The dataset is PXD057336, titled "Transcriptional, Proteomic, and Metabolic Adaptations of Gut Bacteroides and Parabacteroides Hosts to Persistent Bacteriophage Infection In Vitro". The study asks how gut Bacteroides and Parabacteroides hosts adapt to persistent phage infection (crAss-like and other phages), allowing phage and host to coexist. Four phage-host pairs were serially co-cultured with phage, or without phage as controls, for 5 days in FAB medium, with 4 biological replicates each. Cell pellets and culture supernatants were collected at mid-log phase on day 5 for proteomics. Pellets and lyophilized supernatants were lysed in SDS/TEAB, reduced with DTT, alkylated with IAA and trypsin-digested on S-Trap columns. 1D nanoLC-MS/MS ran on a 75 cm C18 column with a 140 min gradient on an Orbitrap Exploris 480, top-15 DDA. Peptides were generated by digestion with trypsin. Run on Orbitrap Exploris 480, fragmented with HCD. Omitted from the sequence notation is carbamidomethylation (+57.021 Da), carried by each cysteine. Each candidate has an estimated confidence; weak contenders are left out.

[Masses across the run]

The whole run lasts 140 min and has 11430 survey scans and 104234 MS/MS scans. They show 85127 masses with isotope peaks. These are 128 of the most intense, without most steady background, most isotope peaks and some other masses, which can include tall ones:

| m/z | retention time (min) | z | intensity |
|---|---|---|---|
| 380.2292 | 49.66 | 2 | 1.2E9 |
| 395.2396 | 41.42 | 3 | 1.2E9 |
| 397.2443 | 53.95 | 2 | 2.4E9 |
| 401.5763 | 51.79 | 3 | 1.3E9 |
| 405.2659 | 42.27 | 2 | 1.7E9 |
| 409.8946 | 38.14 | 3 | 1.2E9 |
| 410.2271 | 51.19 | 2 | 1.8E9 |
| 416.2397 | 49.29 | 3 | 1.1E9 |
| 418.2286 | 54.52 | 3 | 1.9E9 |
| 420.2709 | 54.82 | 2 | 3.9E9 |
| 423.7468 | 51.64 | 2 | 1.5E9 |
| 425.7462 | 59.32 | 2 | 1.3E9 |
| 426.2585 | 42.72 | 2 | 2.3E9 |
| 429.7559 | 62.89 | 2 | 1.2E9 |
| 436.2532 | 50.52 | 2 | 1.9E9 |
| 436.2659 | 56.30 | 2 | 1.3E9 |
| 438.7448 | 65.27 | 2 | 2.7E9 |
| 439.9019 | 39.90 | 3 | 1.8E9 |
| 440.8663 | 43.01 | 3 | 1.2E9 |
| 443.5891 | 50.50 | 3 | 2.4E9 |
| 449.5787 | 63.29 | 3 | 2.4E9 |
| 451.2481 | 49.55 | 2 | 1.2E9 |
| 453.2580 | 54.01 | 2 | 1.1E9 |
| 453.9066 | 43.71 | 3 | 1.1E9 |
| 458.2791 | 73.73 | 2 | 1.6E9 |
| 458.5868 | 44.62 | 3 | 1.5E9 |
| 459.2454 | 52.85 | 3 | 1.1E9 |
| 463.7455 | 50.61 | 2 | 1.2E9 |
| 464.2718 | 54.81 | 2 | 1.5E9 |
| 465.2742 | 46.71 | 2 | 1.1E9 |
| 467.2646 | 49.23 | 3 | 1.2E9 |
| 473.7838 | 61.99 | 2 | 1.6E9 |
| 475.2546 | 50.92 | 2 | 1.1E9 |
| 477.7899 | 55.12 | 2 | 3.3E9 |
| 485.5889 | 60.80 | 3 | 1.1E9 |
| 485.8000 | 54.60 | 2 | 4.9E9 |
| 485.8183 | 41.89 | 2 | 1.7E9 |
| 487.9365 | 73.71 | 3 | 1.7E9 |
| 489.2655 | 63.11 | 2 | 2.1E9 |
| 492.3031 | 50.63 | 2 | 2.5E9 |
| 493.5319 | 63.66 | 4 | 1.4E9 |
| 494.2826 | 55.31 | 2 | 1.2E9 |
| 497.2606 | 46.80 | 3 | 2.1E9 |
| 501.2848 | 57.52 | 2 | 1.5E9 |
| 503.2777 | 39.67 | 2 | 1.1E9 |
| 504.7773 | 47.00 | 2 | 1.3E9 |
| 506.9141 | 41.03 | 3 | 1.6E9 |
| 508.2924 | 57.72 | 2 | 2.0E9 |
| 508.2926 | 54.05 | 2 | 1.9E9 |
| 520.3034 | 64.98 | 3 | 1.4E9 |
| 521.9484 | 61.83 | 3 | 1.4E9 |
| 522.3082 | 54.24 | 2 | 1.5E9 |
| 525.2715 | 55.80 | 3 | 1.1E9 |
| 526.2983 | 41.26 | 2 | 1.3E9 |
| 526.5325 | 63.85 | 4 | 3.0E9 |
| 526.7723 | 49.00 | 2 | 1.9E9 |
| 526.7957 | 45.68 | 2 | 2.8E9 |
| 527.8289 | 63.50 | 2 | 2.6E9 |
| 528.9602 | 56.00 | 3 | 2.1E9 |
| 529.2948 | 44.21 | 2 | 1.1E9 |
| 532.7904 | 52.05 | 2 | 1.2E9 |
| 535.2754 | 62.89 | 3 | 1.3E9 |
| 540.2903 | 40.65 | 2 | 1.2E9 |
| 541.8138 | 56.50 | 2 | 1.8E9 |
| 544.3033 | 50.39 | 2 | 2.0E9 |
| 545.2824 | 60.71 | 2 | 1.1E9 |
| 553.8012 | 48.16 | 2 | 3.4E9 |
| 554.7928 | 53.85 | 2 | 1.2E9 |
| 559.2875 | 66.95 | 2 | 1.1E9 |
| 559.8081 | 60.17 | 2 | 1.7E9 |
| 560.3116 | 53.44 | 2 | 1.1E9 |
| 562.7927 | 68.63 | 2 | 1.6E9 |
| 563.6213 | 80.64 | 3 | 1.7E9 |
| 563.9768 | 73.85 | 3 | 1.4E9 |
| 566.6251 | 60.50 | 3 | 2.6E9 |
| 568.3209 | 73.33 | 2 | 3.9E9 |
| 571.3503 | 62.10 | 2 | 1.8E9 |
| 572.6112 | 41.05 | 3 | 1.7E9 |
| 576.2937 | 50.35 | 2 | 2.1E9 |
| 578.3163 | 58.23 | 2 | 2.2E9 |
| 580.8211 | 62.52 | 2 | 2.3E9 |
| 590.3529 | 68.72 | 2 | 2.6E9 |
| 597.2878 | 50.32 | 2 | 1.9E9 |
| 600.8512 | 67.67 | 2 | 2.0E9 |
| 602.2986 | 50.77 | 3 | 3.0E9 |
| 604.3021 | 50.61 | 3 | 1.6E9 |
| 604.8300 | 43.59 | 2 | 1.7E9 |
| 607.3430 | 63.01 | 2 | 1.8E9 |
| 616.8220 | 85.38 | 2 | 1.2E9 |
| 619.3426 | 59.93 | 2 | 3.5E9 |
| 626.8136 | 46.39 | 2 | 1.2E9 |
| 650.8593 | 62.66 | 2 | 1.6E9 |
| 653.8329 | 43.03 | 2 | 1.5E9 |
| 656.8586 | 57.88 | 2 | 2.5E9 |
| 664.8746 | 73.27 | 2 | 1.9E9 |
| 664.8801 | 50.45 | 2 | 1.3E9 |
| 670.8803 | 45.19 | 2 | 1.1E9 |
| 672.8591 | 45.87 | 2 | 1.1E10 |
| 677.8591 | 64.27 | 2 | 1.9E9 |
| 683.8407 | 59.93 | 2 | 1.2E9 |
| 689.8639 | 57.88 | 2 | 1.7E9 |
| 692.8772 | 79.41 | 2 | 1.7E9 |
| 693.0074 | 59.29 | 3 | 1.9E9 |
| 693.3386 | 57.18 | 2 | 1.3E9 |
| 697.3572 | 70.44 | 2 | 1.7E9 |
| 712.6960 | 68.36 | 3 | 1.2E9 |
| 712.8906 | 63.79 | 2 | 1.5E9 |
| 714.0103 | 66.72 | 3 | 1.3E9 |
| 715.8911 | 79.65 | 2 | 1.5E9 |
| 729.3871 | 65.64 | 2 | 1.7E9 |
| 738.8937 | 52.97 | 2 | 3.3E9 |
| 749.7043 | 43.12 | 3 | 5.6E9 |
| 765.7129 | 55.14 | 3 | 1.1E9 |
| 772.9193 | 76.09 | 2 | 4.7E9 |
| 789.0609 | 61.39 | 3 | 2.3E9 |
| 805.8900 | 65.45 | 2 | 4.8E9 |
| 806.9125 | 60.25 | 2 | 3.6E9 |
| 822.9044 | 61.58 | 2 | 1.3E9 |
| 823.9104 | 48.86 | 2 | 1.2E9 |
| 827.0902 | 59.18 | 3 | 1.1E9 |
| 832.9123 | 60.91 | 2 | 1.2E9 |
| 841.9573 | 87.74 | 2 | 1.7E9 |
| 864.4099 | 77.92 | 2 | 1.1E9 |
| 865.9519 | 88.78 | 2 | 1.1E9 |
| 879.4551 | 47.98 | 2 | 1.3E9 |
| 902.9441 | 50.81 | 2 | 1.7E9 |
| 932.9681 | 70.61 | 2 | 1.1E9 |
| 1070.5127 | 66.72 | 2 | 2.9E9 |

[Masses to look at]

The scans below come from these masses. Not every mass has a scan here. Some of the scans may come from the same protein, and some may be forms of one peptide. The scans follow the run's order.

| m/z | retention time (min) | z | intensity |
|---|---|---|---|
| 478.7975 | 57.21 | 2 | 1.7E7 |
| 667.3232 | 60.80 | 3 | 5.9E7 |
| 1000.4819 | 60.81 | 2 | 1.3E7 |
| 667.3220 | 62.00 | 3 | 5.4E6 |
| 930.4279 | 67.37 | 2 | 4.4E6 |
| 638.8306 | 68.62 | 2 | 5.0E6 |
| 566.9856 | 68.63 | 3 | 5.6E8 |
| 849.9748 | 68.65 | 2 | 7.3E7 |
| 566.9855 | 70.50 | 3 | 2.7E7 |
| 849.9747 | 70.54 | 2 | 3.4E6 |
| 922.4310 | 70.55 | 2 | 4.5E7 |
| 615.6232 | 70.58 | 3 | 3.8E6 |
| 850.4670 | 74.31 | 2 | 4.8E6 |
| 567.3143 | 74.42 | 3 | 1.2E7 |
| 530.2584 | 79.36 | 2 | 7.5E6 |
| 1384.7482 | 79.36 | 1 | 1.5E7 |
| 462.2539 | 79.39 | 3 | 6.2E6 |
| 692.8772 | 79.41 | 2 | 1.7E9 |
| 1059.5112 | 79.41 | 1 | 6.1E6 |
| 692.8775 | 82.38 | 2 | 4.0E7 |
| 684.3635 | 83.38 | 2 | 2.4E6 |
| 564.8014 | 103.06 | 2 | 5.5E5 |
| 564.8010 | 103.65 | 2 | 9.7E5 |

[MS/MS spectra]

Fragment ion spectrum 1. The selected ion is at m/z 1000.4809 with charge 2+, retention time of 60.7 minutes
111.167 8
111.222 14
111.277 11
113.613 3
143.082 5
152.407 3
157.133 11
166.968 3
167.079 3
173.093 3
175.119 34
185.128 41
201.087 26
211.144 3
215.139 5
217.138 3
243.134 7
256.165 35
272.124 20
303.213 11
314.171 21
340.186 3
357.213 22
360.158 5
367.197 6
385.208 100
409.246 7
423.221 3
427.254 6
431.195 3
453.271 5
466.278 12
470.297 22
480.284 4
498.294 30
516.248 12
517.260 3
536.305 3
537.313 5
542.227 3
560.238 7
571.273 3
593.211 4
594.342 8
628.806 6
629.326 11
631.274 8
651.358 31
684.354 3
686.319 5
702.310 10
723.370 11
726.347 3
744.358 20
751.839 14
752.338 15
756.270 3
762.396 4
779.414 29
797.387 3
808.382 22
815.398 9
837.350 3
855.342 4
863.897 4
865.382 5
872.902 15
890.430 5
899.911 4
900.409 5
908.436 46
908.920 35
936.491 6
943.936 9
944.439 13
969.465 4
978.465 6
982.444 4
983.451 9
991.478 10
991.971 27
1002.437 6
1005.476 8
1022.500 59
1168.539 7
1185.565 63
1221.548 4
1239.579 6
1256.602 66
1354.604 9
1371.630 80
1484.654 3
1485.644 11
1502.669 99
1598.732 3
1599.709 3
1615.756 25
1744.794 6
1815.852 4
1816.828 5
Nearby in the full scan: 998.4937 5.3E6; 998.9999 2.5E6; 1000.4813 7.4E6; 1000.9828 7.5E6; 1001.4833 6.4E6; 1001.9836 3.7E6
Interpreted peaks:
175.12  y1 +R
303.21  y2 +K
466.28  y3 +Y
537.31  y4 +A
594.34  y5 +G
651.36  y6 +G
779.41  y7 +Q
1022.50  y9 +NE
1185.57  y10 +Y
1256.60  y11 +A
628.81  y11^2+
1371.63  y12 +D
686.32  y12^2+
1502.67  y13 +M
751.84  y13^2+
1615.76  y14 +I
808.38  y14^2+
1744.79  y15 +E
872.90  y15^2+
943.94  y17^2+ +AA
185.13  b2 +LA
256.17  b3 +A
385.21  b4 +E
498.29  b5 +I
744.36  b7 +MD
815.40  b8 +A
978.47  b9 +Y
1221.55  b11 +NE
762.40  y7-NH3
1005.48  y9-NH3
1168.54  y10-NH3
1239.58  y11-NH3
1354.60  y12-NH3
1484.65  y13-H2O
1485.64  y13-NH3
1598.73  y14-NH3
863.90  y15-H2O^2+
899.91  y16-NH3^2+
367.20  b4-H2O
480.28  b5-H2O
726.35  b7-H2O
797.39  b8-H2O
157.13  a2
357.21  a4
470.30  a5
991.48  precursor-H2O^2+
991.97  precursor-NH3^2+
143.08  int(AA)
173.09  int(AE-CO)
201.09  int(AE)
215.14  int(EI-CO)
243.13  int(EI)
272.12  int(AAE)
314.17  int(AEI)
360.16  int(IMD)
431.20  int(IMDA)
752.34  y13^2+ M+1
900.41  y16-NH3^2+ M+1
944.44  y17^2+ M+1
Leading candidate: LAAEIMDAYNEQGGAYKR, 0.99
From: a variant or close relative of Small ribosomal subunit protein uS7 (rpsG, Q8A473, Bacteroides thetaiotaomicron)

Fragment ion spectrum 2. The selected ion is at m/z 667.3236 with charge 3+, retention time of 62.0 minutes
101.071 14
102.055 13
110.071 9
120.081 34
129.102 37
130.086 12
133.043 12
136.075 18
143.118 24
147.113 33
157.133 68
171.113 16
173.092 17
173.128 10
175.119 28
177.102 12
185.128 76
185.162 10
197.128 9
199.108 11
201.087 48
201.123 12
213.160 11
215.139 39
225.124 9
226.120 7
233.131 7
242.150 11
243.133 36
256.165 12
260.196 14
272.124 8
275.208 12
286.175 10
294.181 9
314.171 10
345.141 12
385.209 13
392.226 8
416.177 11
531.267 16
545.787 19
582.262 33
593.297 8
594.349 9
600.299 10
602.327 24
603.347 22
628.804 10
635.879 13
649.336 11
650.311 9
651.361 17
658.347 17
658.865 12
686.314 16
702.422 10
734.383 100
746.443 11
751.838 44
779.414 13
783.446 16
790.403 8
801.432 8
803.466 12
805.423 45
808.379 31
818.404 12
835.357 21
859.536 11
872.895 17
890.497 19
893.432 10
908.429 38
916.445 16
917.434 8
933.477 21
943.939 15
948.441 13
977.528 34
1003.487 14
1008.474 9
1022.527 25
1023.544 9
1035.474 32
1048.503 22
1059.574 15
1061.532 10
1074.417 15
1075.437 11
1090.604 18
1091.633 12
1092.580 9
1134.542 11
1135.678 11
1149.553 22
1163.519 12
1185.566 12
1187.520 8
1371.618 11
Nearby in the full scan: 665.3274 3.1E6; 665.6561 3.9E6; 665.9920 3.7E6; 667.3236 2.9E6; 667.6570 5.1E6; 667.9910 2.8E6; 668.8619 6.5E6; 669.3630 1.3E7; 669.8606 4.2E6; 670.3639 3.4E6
Same neutral mass as scan 1, at another charge. Shared peaks include that scan's y10, y11^2+, y12, y12^2+, y13^2+, y14^2+, y15^2+ and y17^2+.
Interpreted peaks:
175.12  y1 +R
651.36  y6
779.41  y7 +Q
1185.57  y10 +YNE
628.80  y11^2+ +A
1371.62  y12 +D
686.31  y12^2+
751.84  y13^2+ +M
808.38  y14^2+ +I
872.90  y15^2+ +E
908.43  y16^2+ +A
943.94  y17^2+ +A
185.13  b2 +LA
256.17  b3 +A
385.21  b4 +E
157.13  a2
272.12  int(AAE)
314.17  int(AEI)
101.07  immonium Q
102.06  immonium E
136.08  immonium Y
Leading candidate: LAAEIMDAYNEQGGAYKR, 0.99
From: a variant or close relative of Small ribosomal subunit protein uS7 (rpsG, Q8A473, Bacteroides thetaiotaomicron)
Apparently also in the isolation window: ALTDQAPADYIR [z=2] - b3 286.18, b6 600.30, y6 734.38, y7 805.42, y8 933.48, y9 1048.50, y10 1149.55

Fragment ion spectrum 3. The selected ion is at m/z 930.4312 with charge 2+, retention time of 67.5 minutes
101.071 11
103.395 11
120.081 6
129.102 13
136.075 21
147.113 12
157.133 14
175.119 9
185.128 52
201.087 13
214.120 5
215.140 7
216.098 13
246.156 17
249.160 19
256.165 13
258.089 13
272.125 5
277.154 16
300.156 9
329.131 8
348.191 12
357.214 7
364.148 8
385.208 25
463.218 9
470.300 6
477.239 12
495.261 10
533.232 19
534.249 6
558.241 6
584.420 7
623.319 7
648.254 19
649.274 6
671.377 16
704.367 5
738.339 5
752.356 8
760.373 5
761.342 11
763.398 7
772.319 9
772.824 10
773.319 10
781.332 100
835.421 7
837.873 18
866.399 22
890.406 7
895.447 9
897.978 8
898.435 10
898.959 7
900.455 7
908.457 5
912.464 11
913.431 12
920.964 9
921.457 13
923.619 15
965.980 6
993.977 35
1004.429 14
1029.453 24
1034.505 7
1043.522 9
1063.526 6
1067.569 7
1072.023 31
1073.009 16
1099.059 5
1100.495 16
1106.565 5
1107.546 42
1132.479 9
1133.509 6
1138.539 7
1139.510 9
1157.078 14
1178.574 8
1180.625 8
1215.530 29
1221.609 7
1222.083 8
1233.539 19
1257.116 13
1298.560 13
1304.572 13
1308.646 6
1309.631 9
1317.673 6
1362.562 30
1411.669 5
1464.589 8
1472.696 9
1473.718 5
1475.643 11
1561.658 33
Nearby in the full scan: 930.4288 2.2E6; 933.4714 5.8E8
Against scan 1, the neutral mass is about 140.10 Da lighter. The peaks in common include that scan's b2, b3 and b4. Shifted by that mass: that scan's y13 to 1362.56 (y12 here), y14 to 1475.64 (y13 here).
Interpreted peaks:
147.11  y1 +K
495.26  y5
623.32  y6 +Q
752.36  y7 +E
866.40  y8 +N
1029.45  y9 +Y
1100.50  y10 +A
1215.53  y11 +D
1362.56  y12 +M[Oxidation]
1475.64  y13 +I
185.13  b2 +LA
256.17  b3 +A
385.21  b4 +E
129.10  y1-H2O
1298.56  y12-CH4SO
157.13  a2
357.21  a4
272.13  int(AAE)
101.07  immonium Q
136.08  immonium Y
Leading candidate: LAAEIM[Oxidation]DAYNEQGGAYK, 0.99
From: a variant or close relative of Small ribosomal subunit protein uS7 (rpsG, Q8A473, Bacteroides thetaiotaomicron)

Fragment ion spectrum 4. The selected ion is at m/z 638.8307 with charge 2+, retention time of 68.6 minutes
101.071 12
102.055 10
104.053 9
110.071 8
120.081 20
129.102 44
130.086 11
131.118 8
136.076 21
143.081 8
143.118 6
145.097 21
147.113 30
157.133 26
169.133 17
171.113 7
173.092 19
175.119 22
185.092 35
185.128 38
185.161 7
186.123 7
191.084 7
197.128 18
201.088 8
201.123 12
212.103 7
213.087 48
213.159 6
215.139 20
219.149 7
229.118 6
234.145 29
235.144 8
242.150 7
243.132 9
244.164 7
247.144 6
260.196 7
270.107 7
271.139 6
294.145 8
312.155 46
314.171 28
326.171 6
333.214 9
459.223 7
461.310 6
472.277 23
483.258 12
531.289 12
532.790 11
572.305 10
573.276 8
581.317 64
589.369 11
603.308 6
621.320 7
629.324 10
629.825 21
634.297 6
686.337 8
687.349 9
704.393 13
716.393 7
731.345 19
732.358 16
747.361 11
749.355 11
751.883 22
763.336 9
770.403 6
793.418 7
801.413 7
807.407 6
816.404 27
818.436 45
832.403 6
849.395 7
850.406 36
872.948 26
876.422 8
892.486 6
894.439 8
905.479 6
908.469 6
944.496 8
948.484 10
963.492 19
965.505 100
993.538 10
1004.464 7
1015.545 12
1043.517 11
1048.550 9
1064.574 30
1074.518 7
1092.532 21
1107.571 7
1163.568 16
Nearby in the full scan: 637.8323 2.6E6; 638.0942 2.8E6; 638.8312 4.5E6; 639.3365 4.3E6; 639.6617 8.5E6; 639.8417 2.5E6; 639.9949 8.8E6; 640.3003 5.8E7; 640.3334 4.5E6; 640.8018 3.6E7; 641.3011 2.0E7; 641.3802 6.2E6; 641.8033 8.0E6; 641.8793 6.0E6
Interpreted peaks:
147.11  y1 +K
234.15  y2 +S
333.21  y3 +V
461.31  y4 +K
589.37  y5 +Q
704.39  y6 +D
818.44  y7 +N
965.51  y8 +F
483.26  y8^2+
1064.57  y9 +V
532.79  y9^2+
581.32  y10^2+ +P
213.09  b2 +DP
312.16  b3 +V
459.22  b4 +F
1043.52  b9
129.10  y1-H2O
130.09  y1-NH3
801.41  y7-NH3
948.48  y8-NH3
294.15  b3-H2O
185.09  a2
629.83  precursor-H2O^2+
101.07  immonium Q
120.08  immonium F
Leading candidate: DPVFNDQKVSK, 0.99
From: Small ribosomal subunit protein uS7 (rpsG, Q8A473, Bacteroides thetaiotaomicron)

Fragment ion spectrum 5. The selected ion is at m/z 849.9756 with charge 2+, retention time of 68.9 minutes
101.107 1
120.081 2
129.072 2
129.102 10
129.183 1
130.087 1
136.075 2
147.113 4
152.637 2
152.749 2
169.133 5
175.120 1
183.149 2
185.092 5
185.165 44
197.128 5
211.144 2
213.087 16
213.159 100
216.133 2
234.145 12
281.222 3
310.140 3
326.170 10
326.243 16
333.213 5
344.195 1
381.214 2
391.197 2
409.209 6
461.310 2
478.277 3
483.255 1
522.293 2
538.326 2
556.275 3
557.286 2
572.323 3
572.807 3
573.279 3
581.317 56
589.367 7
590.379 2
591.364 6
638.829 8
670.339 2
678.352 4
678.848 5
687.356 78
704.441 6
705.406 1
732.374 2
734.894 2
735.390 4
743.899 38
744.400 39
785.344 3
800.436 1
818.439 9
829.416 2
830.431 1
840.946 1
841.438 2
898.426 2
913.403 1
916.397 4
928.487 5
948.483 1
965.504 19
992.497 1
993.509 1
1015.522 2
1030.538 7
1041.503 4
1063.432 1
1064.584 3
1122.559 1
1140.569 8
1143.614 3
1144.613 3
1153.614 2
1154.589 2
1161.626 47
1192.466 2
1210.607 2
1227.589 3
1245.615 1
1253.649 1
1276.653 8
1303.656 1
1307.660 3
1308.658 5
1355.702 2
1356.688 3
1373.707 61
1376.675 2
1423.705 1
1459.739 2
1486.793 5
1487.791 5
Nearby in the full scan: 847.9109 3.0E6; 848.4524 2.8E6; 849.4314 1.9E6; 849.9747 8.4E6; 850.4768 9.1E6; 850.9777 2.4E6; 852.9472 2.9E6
Relative to scan 4, the neutral mass is about 422.29 Da heavier. The two peak together, so the shorter may have broken off the longer in the ion source. Recurring here: scan 4's y2, y3, y4, y5, y7, y8, y8^2+ and y10^2+.
Interpreted peaks:
147.11  y1 +K
234.15  y2 +S
333.21  y3 +V
461.31  y4 +K
589.37  y5 +Q
818.44  y7 +ND
965.50  y8 +F
483.26  y8^2+
1161.63  y10 +PV
581.32  y10^2+
1276.65  y11 +D
638.83  y11^2+
1373.71  y12 +P
687.36  y12^2+
1486.79  y13 +L
743.90  y13^2+
800.44  y14^2+ +I
213.16  b2 +VI
326.24  b3 +L
538.33  b5 +PD
129.10  y1-H2O
130.09  y1-NH3
216.13  y2-H2O
948.48  y8-NH3
1143.61  y10-H2O
572.81  y10-NH3^2+
1355.70  y12-H2O
1356.69  y12-NH3
678.35  y12-H2O^2+
678.85  y12-NH3^2+
734.89  y13-H2O^2+
735.39  y13-NH3^2+
185.17  a2
169.13  int(PV-CO)
183.15  int(LP-CO)
185.09  int(PD-CO)
197.13  int(PV)
211.14  int(LP)
213.09  int(PD)
310.14  int(PDP)
326.17  int(LPD)
344.20  int(PVF)
409.21  int(PDPV)
556.28  int(PDPVF)
101.11  immonium K
120.08  immonium F
744.40  y13^2+ M+1
1144.61  y10-H2O M+1
1487.79  y13 M+1
Leading candidate: VILPDPVFNDQKVSK, 0.99
From: Small ribosomal subunit protein uS7 (rpsG, Q8A473, Bacteroides thetaiotaomicron)

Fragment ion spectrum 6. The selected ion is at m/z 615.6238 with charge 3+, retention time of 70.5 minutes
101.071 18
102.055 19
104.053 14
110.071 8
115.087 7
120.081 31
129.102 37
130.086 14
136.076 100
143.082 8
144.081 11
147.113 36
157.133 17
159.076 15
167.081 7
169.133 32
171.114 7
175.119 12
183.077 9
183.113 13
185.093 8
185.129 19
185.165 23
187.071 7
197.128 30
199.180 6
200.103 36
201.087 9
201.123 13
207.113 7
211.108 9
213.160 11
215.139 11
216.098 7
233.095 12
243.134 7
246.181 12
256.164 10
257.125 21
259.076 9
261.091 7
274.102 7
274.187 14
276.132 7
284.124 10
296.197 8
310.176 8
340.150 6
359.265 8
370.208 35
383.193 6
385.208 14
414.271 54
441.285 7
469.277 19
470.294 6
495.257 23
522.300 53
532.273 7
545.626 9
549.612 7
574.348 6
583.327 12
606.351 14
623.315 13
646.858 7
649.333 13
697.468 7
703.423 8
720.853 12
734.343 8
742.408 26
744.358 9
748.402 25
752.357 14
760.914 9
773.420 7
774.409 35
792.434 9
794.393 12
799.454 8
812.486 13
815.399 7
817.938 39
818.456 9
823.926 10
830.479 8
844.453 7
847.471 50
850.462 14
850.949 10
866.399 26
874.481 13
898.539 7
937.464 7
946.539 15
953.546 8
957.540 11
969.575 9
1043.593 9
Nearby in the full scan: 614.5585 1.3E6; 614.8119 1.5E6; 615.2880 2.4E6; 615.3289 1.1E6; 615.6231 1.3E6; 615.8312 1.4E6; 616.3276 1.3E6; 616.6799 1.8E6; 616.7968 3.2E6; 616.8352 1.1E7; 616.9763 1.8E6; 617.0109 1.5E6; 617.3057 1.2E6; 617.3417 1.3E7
Interpreted peaks:
147.11  y1 +K
310.18  y2 +Y
495.26  y5 +GGA
623.32  y6 +Q
752.36  y7 +E
866.40  y8 +N
185.13  b2 +LA
256.16  b3 +A
385.21  b4 +E
744.36  b7 +IMD
815.40  b8 +A
129.10  y1-H2O
130.09  y1-NH3
211.11  y4-NH3^2+
734.34  y7-H2O
157.13  a2
101.07  immonium Q
102.06  immonium E
104.05  immonium M
136.08  immonium Y
Leading candidate: LAAEIMDAYNEQGGAYK selected as M+1, 0.98
From: a variant or close relative of Small ribosomal subunit protein uS7 (rpsG, Q8A473, Bacteroides thetaiotaomicron)

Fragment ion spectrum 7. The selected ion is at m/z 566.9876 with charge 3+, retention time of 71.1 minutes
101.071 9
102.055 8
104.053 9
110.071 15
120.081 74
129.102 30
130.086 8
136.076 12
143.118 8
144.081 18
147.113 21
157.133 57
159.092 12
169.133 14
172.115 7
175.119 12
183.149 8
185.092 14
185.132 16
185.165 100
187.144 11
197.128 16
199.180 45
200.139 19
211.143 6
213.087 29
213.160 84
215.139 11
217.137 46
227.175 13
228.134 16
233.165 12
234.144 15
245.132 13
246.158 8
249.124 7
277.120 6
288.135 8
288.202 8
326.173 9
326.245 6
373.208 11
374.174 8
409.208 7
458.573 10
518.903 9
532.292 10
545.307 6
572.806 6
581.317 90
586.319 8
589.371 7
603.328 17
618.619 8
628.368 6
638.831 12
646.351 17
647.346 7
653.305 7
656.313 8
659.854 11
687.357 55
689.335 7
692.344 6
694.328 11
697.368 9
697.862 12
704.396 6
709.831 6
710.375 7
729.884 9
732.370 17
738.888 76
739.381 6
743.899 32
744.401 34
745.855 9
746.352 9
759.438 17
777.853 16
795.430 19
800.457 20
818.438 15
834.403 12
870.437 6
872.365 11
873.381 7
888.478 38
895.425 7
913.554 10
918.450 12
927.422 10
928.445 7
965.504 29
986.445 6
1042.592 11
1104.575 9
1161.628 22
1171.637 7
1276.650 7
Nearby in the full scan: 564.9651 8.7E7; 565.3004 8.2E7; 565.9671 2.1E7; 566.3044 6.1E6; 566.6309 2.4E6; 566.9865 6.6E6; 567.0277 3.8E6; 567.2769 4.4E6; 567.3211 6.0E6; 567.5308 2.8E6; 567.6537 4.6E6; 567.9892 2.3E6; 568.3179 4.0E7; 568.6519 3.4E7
Same neutral mass as scan 5, in a different charge state, but 2 min later. Shared peaks include that scan's y7, y8, y10, y10^2+, y11, y11^2+, y12^2+ and y13^2+.
Interpreted peaks:
147.11  y1 +K
234.14  y2 +S
589.37  y5 +QKV
704.40  y6 +D
818.44  y7 +N
965.50  y8 +F
1161.63  y10 +PV
581.32  y10^2+
1276.65  y11 +D
638.83  y11^2+
687.36  y12^2+ +P
458.57  y12^3+
743.90  y13^2+ +L
213.16  b2 +VI
326.25  b3 +L
129.10  y1-H2O
130.09  y1-NH3
572.81  y10-NH3^2+
185.17  a2
326.17  int(LPD)
409.21  int(PDPV)
101.07  immonium Q
120.08  immonium F
744.40  y13^2+ M+1
Leading candidate: VILPDPVFNDQKVSK, 0.99
From: Small ribosomal subunit protein uS7 (rpsG, Q8A473, Bacteroides thetaiotaomicron)

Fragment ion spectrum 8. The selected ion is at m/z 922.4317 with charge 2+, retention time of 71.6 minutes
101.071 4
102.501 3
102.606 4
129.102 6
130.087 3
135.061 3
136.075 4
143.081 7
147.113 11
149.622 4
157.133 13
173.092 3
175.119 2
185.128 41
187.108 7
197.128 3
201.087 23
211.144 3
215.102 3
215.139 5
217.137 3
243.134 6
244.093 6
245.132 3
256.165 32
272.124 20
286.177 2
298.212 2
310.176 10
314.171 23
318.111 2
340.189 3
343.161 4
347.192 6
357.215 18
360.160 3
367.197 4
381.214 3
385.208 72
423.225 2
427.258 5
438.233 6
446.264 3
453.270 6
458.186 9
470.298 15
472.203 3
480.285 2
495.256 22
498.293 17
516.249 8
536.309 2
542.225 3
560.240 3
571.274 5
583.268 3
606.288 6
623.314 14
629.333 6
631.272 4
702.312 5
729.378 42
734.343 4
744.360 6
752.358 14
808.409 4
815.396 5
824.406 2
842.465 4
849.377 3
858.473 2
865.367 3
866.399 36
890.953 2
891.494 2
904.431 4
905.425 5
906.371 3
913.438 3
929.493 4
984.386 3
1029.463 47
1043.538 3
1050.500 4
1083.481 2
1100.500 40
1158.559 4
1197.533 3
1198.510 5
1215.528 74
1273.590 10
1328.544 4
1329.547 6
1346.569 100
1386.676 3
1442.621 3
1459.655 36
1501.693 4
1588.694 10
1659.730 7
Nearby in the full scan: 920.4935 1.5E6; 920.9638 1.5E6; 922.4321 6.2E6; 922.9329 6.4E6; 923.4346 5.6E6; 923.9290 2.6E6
Relative to scan 3, the neutral mass is about 16.00 Da lighter. The peaks in common include scan 3's y1, y5, y6, y7, y8, y9, y10 and y11. Moved by the same mass: scan 3's y12 to 1346.57, y13 to 1459.66.
Interpreted peaks:
147.11  y1 +K
310.18  y2 +Y
381.21  y3 +A
438.23  y4 +G
495.26  y5 +G
623.31  y6 +Q
752.36  y7 +E
866.40  y8 +N
1029.46  y9 +Y
1100.50  y10 +A
1215.53  y11 +D
1346.57  y12 +M
1459.66  y13 +I
1588.69  y14 +E
1659.73  y15 +A
185.13  b2 +LA
256.17  b3 +A
385.21  b4 +E
498.29  b5 +I
629.33  b6 +M
744.36  b7 +D
815.40  b8 +A
129.10  y1-H2O
130.09  y1-NH3
606.29  y6-NH3
734.34  y7-H2O
849.38  y8-NH3
1083.48  y10-NH3
1198.51  y11-NH3
1329.55  y12-NH3
1442.62  y13-NH3
367.20  b4-H2O
480.29  b5-H2O
157.13  a2
357.22  a4
470.30  a5
143.08  int(AA)
173.09  int(AE-CO)
201.09  int(AE)
215.14  int(EI-CO)
217.14  int(IM-CO)
243.13  int(EI)
244.09  int(NE)
245.13  int(IM)
272.12  int(AAE)
314.17  int(AEI)
318.11  int(MDA)
360.16  int(IMD)
101.07  immonium Q
136.08  immonium Y
Leading candidate: LAAEIMDAYNEQGGAYK, 0.99
From: a variant or close relative of Small ribosomal subunit protein uS7 (rpsG, Q8A473, Bacteroides thetaiotaomicron)

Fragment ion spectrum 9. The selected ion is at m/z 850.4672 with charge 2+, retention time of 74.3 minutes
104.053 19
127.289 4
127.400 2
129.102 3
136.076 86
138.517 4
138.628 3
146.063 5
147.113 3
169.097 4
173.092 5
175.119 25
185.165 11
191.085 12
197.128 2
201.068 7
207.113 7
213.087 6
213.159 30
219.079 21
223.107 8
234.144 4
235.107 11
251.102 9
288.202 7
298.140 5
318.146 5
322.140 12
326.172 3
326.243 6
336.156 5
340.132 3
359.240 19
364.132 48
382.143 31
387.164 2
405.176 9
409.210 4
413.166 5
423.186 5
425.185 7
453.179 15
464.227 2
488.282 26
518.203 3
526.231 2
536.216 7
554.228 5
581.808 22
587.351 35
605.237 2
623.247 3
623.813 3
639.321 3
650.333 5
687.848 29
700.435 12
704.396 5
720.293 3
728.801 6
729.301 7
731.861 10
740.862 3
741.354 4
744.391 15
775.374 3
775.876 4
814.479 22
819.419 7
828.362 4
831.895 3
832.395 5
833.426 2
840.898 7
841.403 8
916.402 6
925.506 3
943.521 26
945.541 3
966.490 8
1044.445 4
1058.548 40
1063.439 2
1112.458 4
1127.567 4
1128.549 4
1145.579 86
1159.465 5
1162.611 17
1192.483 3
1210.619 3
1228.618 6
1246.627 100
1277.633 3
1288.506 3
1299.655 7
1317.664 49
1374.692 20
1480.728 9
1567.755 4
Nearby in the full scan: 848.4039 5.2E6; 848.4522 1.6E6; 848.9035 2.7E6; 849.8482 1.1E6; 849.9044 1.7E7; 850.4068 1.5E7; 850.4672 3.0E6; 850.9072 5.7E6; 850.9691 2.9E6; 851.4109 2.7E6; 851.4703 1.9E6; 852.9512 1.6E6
Relative to scan 7, the neutral mass is about 0.98 Da heavier. Shared peaks include that scan's b2, b3, y1, y2 and y6. Shifted by that mass, divided by the ion's charge: that scan's y7 to 819.42, y8 to 966.49, y10 to 1162.61, y10^2+ to 581.81, y11 to 1277.63.
Interpreted peaks:
147.11  y1 +K
234.14  y2 +S
704.40  y6
819.42  y7 +N[Deamidated]
966.49  y8 +F
1162.61  y10 +PV
581.81  y10^2+
1277.63  y11 +D
639.32  y11^2+
1374.69  y12 +P
687.85  y12^2+
744.39  y13^2+ +L
213.16  b2 +VI
326.24  b3 +L
129.10  y1-H2O
1145.58  y10-NH3
185.17  a2
326.17  int(LPD)
409.21  int(PDPV)
Leading candidate: VILPDPVFN[Deamidated]DQKVSK, 0.98
From: Small ribosomal subunit protein uS7 (rpsG, Q8A473, Bacteroides thetaiotaomicron)

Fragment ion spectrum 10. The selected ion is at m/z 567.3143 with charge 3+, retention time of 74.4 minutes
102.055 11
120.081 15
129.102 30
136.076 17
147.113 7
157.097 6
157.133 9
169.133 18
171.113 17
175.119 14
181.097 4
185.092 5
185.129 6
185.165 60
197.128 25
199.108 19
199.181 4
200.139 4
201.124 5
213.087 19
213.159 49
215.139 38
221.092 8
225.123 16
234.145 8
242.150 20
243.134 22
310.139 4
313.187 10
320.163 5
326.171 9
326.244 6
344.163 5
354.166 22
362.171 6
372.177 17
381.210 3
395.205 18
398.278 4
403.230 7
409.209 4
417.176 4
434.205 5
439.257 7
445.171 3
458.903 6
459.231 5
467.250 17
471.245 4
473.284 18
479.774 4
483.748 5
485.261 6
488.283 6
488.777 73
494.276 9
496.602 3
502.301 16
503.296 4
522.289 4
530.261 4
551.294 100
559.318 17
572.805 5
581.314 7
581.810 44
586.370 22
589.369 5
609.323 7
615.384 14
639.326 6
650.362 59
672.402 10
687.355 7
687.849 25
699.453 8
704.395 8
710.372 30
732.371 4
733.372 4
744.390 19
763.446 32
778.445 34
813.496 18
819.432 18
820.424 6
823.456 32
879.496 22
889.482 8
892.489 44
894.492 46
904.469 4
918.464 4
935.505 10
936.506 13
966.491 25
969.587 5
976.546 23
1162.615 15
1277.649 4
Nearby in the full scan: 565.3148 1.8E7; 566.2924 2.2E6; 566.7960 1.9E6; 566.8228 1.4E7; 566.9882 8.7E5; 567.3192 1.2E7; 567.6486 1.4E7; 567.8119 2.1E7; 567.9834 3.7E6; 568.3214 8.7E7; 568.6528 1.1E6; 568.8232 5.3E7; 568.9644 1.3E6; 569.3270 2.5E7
The same neutral mass as scan 9, in a different charge state and at about the same time. The peaks in common include that scan's y7, y8, y10, y10^2+, y11, y11^2+, y12^2+ and y13^2+.
Interpreted peaks:
147.11  y1 +K
234.15  y2 +S
589.37  y5 +QKV
704.40  y6 +D
819.43  y7 +N[Deamidated]
966.49  y8 +F
483.75  y8^2+
1162.62  y10 +PV
581.81  y10^2+
1277.65  y11 +D
639.33  y11^2+
687.85  y12^2+ +P
458.90  y12^3+
744.39  y13^2+ +L
213.16  b2 +VI
326.24  b3 +L
129.10  y1-H2O
572.81  y10-H2O^2+
185.17  a2
310.14  int(PDP)
326.17  int(LPD)
362.17  int(VFN[Deamidated])
409.21  int(PDPV)
439.26  int(ILPD)
120.08  immonium F
Leading candidate: VILPDPVFN[Deamidated]DQKVSK, 0.99
From: Small ribosomal subunit protein uS7 (rpsG, Q8A473, Bacteroides thetaiotaomicron)

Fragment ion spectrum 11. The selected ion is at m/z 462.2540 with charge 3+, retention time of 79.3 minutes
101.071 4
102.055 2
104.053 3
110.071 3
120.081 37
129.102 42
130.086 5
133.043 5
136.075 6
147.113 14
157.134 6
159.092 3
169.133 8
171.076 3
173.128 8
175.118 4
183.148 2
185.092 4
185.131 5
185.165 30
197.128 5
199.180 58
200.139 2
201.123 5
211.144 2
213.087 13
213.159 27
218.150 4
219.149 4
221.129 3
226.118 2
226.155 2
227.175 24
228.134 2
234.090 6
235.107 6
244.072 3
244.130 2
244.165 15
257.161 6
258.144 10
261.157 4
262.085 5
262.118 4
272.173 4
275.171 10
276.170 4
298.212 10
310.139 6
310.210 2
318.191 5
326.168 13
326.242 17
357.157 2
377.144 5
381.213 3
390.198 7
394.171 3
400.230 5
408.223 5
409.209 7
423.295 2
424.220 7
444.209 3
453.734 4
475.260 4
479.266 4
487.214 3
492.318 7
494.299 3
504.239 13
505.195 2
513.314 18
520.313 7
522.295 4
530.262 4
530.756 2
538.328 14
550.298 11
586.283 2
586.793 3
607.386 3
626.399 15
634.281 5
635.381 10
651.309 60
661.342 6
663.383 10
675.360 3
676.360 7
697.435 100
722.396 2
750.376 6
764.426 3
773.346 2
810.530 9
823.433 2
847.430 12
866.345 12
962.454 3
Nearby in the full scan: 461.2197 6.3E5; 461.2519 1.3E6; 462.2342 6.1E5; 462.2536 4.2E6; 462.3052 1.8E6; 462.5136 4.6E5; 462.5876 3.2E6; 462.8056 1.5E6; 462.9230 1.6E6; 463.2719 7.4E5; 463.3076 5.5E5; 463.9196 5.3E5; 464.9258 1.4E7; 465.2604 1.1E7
Against scan 5, the neutral mass is about 314.20 Da lighter. The peaks in common include scan 5's b2, b3, b5 and y1. Shifted by that mass, divided by the ion's charge: that scan's y5 to 275.17 (y2 here), y7 to 504.24 (y4 here), y8 to 651.31 (y5 here), y10 to 847.43 (y7 here), y10^2+ to 424.22 (y7^2+ here).
Interpreted peaks:
147.11  y1 +K
275.17  y2 +Q
390.20  y3 +D
504.24  y4 +N
651.31  y5 +F
750.38  y6 +V
847.43  y7 +P
424.22  y7^2+
962.45  y8 +D
530.26  y9^2+ +P
586.79  y10^2+ +L
213.16  b2 +VI
326.24  b3 +L
423.30  b4 +P
538.33  b5 +D
635.38  b6 +P
129.10  y1-H2O
130.09  y1-NH3
257.16  y2-H2O
258.14  y2-NH3
487.21  y4-NH3
634.28  y5-NH3
520.31  b5-H2O
185.17  a2
310.14  int(PDP)
326.17  int(LPD)
377.14  int(FND)
409.21  int(PDPV)
101.07  immonium Q
120.08  immonium F
Leading candidate: VILPDPVFNDQK, 0.99
From: Small ribosomal subunit protein uS7 (rpsG, Q8A473, Bacteroides thetaiotaomicron)
Apparently also in the isolation window: IIAILQPR [z=2] - y1 175.12, b2 227.18, y2 272.17, b3 298.21, y3 400.23, y4 513.31, y5 626.40, y6 697.44

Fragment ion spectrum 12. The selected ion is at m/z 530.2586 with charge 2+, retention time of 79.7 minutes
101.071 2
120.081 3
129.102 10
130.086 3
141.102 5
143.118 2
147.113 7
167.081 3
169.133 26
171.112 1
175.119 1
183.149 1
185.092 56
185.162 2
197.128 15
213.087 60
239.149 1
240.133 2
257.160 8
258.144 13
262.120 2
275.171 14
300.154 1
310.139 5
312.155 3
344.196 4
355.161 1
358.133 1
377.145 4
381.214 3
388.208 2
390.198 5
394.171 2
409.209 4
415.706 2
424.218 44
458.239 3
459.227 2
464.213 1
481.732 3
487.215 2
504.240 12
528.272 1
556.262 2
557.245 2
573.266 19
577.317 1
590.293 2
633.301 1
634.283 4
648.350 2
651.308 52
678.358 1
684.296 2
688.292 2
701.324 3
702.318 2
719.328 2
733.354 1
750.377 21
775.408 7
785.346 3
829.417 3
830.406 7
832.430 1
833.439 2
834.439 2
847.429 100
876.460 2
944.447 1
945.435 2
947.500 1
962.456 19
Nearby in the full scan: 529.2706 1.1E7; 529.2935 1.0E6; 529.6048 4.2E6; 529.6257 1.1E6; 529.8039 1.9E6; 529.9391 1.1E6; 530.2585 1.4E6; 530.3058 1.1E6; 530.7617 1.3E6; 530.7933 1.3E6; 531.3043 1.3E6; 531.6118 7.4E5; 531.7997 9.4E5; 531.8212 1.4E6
Relative to scan 11, the neutral mass is about 325.24 Da lighter. The two peak together, so the shorter may have broken off the longer in the ion source. Shared peaks include that scan's y2, y3, y4, y5, y6, y7, y7^2+ and y8. Moved by the same mass: scan 11's b5 to 213.09 (b2 here), b6 to 310.14 (b3 here).
Interpreted peaks:
147.11  y1 +K
275.17  y2 +Q
390.20  y3 +D
504.24  y4 +N
651.31  y5 +F
750.38  y6 +V
847.43  y7 +P
424.22  y7^2+
962.46  y8 +D
481.73  y8^2+
213.09  b2 +PD
310.14  b3 +P
409.21  b4 +V
785.35  b7 +FND
129.10  y1-H2O
130.09  y1-NH3
257.16  y2-H2O
258.14  y2-NH3
487.22  y4-NH3
633.30  y5-H2O
634.28  y5-NH3
733.35  y6-NH3
829.42  y7-H2O
830.41  y7-NH3
415.71  y7-NH3^2+
944.45  y8-H2O
945.44  y8-NH3
185.09  a2
381.21  a4
169.13  int(PV-CO)
197.13  int(PV)
262.12  int(FN)
312.16  int(DPV)
344.20  int(PVF)
358.13  int(NDQ)
377.15  int(FND)
458.24  int(PVFN)
459.23  int(DPVF)
573.27  int(PVFND)
701.32  int(PVFNDQ)
101.07  immonium Q
120.08  immonium F
Leading candidate: PDPVFNDQK, 0.99
From: Small ribosomal subunit protein uS7 (rpsG, Q8A473, Bacteroides thetaiotaomicron)

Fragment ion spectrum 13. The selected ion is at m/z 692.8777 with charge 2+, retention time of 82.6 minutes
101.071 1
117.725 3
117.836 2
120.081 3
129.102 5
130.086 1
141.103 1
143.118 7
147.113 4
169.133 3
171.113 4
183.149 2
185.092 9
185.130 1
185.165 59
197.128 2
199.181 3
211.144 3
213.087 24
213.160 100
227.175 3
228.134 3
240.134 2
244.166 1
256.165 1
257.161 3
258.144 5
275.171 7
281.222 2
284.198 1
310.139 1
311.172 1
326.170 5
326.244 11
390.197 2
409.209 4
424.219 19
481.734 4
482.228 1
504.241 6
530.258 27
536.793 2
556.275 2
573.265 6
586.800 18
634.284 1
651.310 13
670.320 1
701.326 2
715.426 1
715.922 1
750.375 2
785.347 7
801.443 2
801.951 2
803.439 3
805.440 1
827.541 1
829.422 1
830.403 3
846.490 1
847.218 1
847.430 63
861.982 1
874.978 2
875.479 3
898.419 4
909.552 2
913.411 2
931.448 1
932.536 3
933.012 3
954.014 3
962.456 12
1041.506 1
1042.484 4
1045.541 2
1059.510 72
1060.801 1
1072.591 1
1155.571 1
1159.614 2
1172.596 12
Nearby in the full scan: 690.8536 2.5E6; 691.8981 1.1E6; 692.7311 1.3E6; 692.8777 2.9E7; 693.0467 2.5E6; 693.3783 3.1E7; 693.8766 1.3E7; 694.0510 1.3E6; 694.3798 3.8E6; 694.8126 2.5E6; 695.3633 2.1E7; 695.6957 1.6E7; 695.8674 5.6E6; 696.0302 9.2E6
The same neutral mass as scan 11, in a different charge state, but 3 min later. Recurring here: scan 11's y4, y5, y6, y7, y7^2+, y8, y9^2+ and y10^2+.
Interpreted peaks:
147.11  y1 +K
275.17  y2 +Q
390.20  y3 +D
504.24  y4 +N
651.31  y5 +F
750.38  y6 +V
847.43  y7 +P
424.22  y7^2+
962.46  y8 +D
481.73  y8^2+
1059.51  y9 +P
530.26  y9^2+
1172.60  y10 +L
586.80  y10^2+
213.16  b2 +VI
326.24  b3 +L
129.10  y1-H2O
130.09  y1-NH3
257.16  y2-H2O
258.14  y2-NH3
634.28  y5-NH3
829.42  y7-H2O
830.40  y7-NH3
1041.51  y9-H2O
1042.48  y9-NH3
1155.57  y10-NH3
185.17  a2
169.13  int(PV-CO)
183.15  int(LP-CO)
185.09  int(PD-CO)
197.13  int(PV)
199.18  int(IL-CO)
211.14  int(LP)
213.09  int(PD)
227.18  int(IL)
310.14  int(PDP)
326.17  int(LPD)
409.21  int(PDPV)
556.28  int(PDPVF)
573.27  int(PVFND)
670.32  int(PDPVFN)
701.33  int(PVFNDQ)
101.07  immonium Q
120.08  immonium F
Leading candidate: VILPDPVFNDQK, 0.99
From: Small ribosomal subunit protein uS7 (rpsG, Q8A473, Bacteroides thetaiotaomicron)

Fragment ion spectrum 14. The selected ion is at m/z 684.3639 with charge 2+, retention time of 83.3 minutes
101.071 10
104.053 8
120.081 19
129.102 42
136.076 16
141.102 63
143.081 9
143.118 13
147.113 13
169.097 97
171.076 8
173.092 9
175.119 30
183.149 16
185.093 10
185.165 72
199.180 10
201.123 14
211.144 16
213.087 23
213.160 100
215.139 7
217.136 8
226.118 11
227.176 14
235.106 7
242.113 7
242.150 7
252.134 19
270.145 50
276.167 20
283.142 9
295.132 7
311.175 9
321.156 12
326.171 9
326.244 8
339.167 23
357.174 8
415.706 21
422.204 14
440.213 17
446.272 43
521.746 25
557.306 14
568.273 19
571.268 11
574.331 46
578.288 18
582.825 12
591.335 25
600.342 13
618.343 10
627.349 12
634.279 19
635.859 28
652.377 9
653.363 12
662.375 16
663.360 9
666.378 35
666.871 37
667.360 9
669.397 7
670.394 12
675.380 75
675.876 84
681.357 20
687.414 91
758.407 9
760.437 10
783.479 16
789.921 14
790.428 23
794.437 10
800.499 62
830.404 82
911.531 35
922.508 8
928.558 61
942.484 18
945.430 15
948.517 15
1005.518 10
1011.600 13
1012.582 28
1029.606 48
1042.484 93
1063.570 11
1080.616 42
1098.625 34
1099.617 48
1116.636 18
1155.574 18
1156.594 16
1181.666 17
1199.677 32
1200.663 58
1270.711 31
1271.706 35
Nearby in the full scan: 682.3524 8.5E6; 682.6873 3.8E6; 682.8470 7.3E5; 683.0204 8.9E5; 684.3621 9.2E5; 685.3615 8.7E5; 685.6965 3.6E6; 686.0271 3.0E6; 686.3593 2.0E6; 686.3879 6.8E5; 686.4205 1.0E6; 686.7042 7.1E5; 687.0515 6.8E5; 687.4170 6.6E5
Interpreted peaks:
147.11  y1 +K
634.28  y5
830.40  y7 +PV
415.71  y7^2+
945.43  y8 +D
1042.48  y9 +P
521.75  y9^2+
1155.57  y10 +L
578.29  y10^2+
213.16  b2 +VI
326.24  b3 +L
129.10  y1-H2O
185.17  a2
101.07  immonium Q
120.08  immonium F
Leading candidate: VILPDPVFN[Ammonia-loss]DQK, 0.45; alternatively VILPDPVFNDQ[Ammonia-loss]K, 0.30; alternatively other, 0.25
Same sequence; the site is what is uncertain.
From: Small ribosomal subunit protein uS7 (rpsG, Q8A473, Bacteroides thetaiotaomicron), if the peptide is right

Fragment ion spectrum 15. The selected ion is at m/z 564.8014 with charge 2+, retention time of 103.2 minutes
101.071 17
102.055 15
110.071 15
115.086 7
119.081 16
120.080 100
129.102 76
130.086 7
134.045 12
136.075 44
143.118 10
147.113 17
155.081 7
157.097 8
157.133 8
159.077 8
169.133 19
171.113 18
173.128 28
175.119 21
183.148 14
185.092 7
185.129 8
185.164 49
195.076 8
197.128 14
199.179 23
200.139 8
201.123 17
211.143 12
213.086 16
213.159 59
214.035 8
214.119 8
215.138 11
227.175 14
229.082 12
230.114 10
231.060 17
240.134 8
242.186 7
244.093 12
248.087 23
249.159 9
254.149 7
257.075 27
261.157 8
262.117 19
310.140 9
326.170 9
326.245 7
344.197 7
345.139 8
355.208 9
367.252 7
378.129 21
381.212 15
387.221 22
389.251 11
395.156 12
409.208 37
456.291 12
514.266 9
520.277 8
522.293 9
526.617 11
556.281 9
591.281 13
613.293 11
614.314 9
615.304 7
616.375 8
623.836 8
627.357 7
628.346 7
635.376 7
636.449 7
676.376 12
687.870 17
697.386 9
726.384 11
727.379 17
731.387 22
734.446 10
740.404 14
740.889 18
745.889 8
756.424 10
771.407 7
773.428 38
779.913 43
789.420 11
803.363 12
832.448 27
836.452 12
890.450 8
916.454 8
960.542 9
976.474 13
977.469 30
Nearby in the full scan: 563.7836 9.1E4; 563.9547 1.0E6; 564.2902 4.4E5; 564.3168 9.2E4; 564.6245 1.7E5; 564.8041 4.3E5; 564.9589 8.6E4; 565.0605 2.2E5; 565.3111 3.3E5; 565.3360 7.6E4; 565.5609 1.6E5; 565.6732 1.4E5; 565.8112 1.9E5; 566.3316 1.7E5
Relative to scan 11, this peptide measures about 256.15 Da lighter. The peaks in common include that scan's b2, b3 and b6. Moved by the same mass: that scan's y3 to 134.05 (y1 here), y4 to 248.09 (y2 here), y5 to 395.16 (y3 here), y7 to 591.28 (y5 here).
Interpreted peaks:
134.05  y1 +D
248.09  y2 +N
395.16  y3 +F
591.28  y5 +PV
803.36  y7 +PD
916.45  y8 +L
213.16  b2 +VI
326.25  b3 +L
635.38  b6 +PDP
734.45  b7 +V
231.06  y2-NH3
378.13  y3-NH3
185.16  a2
556.28  precursor-NH3^2+
310.14  int(PDP)
326.17  int(LPD)
344.20  int(PVF)
409.21  int(PDPV)
120.08  immonium F
Leading candidate: VILPDPVFND, 0.99
From: Small ribosomal subunit protein uS7 (rpsG, Q8A473, Bacteroides thetaiotaomicron)

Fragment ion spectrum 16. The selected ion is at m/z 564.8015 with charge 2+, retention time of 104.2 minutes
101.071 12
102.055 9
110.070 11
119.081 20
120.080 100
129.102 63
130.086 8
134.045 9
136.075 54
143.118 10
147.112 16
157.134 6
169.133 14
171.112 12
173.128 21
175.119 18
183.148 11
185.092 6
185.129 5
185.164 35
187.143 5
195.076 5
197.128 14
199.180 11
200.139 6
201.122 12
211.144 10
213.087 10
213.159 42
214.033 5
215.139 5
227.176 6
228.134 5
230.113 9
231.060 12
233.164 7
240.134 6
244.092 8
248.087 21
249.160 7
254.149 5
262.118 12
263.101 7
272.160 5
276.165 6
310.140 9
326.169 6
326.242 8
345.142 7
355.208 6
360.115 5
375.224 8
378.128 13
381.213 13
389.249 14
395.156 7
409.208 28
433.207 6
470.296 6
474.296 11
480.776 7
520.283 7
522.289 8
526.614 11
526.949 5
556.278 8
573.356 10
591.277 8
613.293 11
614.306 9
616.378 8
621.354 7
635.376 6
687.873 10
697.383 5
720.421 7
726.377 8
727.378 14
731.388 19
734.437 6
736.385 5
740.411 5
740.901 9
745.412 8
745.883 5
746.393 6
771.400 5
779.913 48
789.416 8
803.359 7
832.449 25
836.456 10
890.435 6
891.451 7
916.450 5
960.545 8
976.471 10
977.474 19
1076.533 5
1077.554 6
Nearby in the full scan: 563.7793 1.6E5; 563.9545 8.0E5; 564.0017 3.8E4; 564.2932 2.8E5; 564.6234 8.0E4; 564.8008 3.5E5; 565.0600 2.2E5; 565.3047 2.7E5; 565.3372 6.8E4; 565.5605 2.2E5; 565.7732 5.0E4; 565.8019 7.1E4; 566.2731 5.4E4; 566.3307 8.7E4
Same precursor as scan 15. The peaks in common include that scan's b3, b6, b7, y1, y2, y3, y5 and y7.
Interpreted peaks:
134.05  y1 +D
248.09  y2 +N
395.16  y3 +F
591.28  y5 +PV
803.36  y7 +PD
213.16  b2 +VI
326.24  b3 +L
635.38  b6 +PDP
734.44  b7 +V
231.06  y2-NH3
378.13  y3-NH3
185.16  a2
310.14  int(PDP)
326.17  int(LPD)
409.21  int(PDPV)
556.28  int(PDPVF)
120.08  immonium F
Leading candidate: VILPDPVFND, 0.90
From: Small ribosomal subunit protein uS7 (rpsG, Q8A473, Bacteroides thetaiotaomicron)

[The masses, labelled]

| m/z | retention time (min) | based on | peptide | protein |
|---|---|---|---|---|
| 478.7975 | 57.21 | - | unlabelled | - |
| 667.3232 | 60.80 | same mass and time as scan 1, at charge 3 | LAAEIMDAYNEQGGAYKR | a variant or close relative of rpsG |
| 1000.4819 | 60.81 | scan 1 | LAAEIMDAYNEQGGAYKR | a variant or close relative of rpsG |
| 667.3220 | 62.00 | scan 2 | LAAEIMDAYNEQGGAYKR | a variant or close relative of rpsG |
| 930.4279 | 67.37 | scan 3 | LAAEIM[Oxidation]DAYNEQGGAYK | a variant or close relative of rpsG |
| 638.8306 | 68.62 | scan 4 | DPVFNDQKVSK | rpsG |
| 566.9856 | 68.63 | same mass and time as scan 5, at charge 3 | VILPDPVFNDQKVSK | rpsG |
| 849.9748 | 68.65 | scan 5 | VILPDPVFNDQKVSK | rpsG |
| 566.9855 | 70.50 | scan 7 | VILPDPVFNDQKVSK | rpsG |
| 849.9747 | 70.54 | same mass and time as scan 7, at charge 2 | VILPDPVFNDQKVSK | rpsG |
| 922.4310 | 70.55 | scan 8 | LAAEIMDAYNEQGGAYK | a variant or close relative of rpsG |
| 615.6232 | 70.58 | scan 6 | LAAEIMDAYNEQGGAYK selected as M+1 | a variant or close relative of rpsG |
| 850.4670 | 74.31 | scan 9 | VILPDPVFN[Deamidated]DQKVSK | rpsG |
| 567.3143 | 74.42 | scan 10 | VILPDPVFN[Deamidated]DQKVSK | rpsG |
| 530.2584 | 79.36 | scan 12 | PDPVFNDQK | rpsG |
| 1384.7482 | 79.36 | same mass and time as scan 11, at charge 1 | VILPDPVFNDQK | rpsG |
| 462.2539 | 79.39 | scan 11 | VILPDPVFNDQK | rpsG |
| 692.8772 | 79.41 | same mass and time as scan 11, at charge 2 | VILPDPVFNDQK | rpsG |
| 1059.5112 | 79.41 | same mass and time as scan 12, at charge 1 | PDPVFNDQK | rpsG |
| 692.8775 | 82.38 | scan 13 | VILPDPVFNDQK | rpsG |
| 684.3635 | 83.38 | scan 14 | VILPDPVFN[Ammonia-loss]DQK (only a guess) | rpsG, if the peptide is right |
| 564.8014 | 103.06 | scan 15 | VILPDPVFND | rpsG |
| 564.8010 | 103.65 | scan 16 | VILPDPVFND | rpsG |

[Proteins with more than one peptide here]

- Scans 1, 2, 3, 4, 5, 6, 7, 8, 9, 10, 11, 12, 13, 15 and 16: 7 peptides of Small ribosomal subunit protein uS7 (rpsG, Q8A473, Bacteroides thetaiotaomicron) or of its close relatives. Scan 14 may belong here too.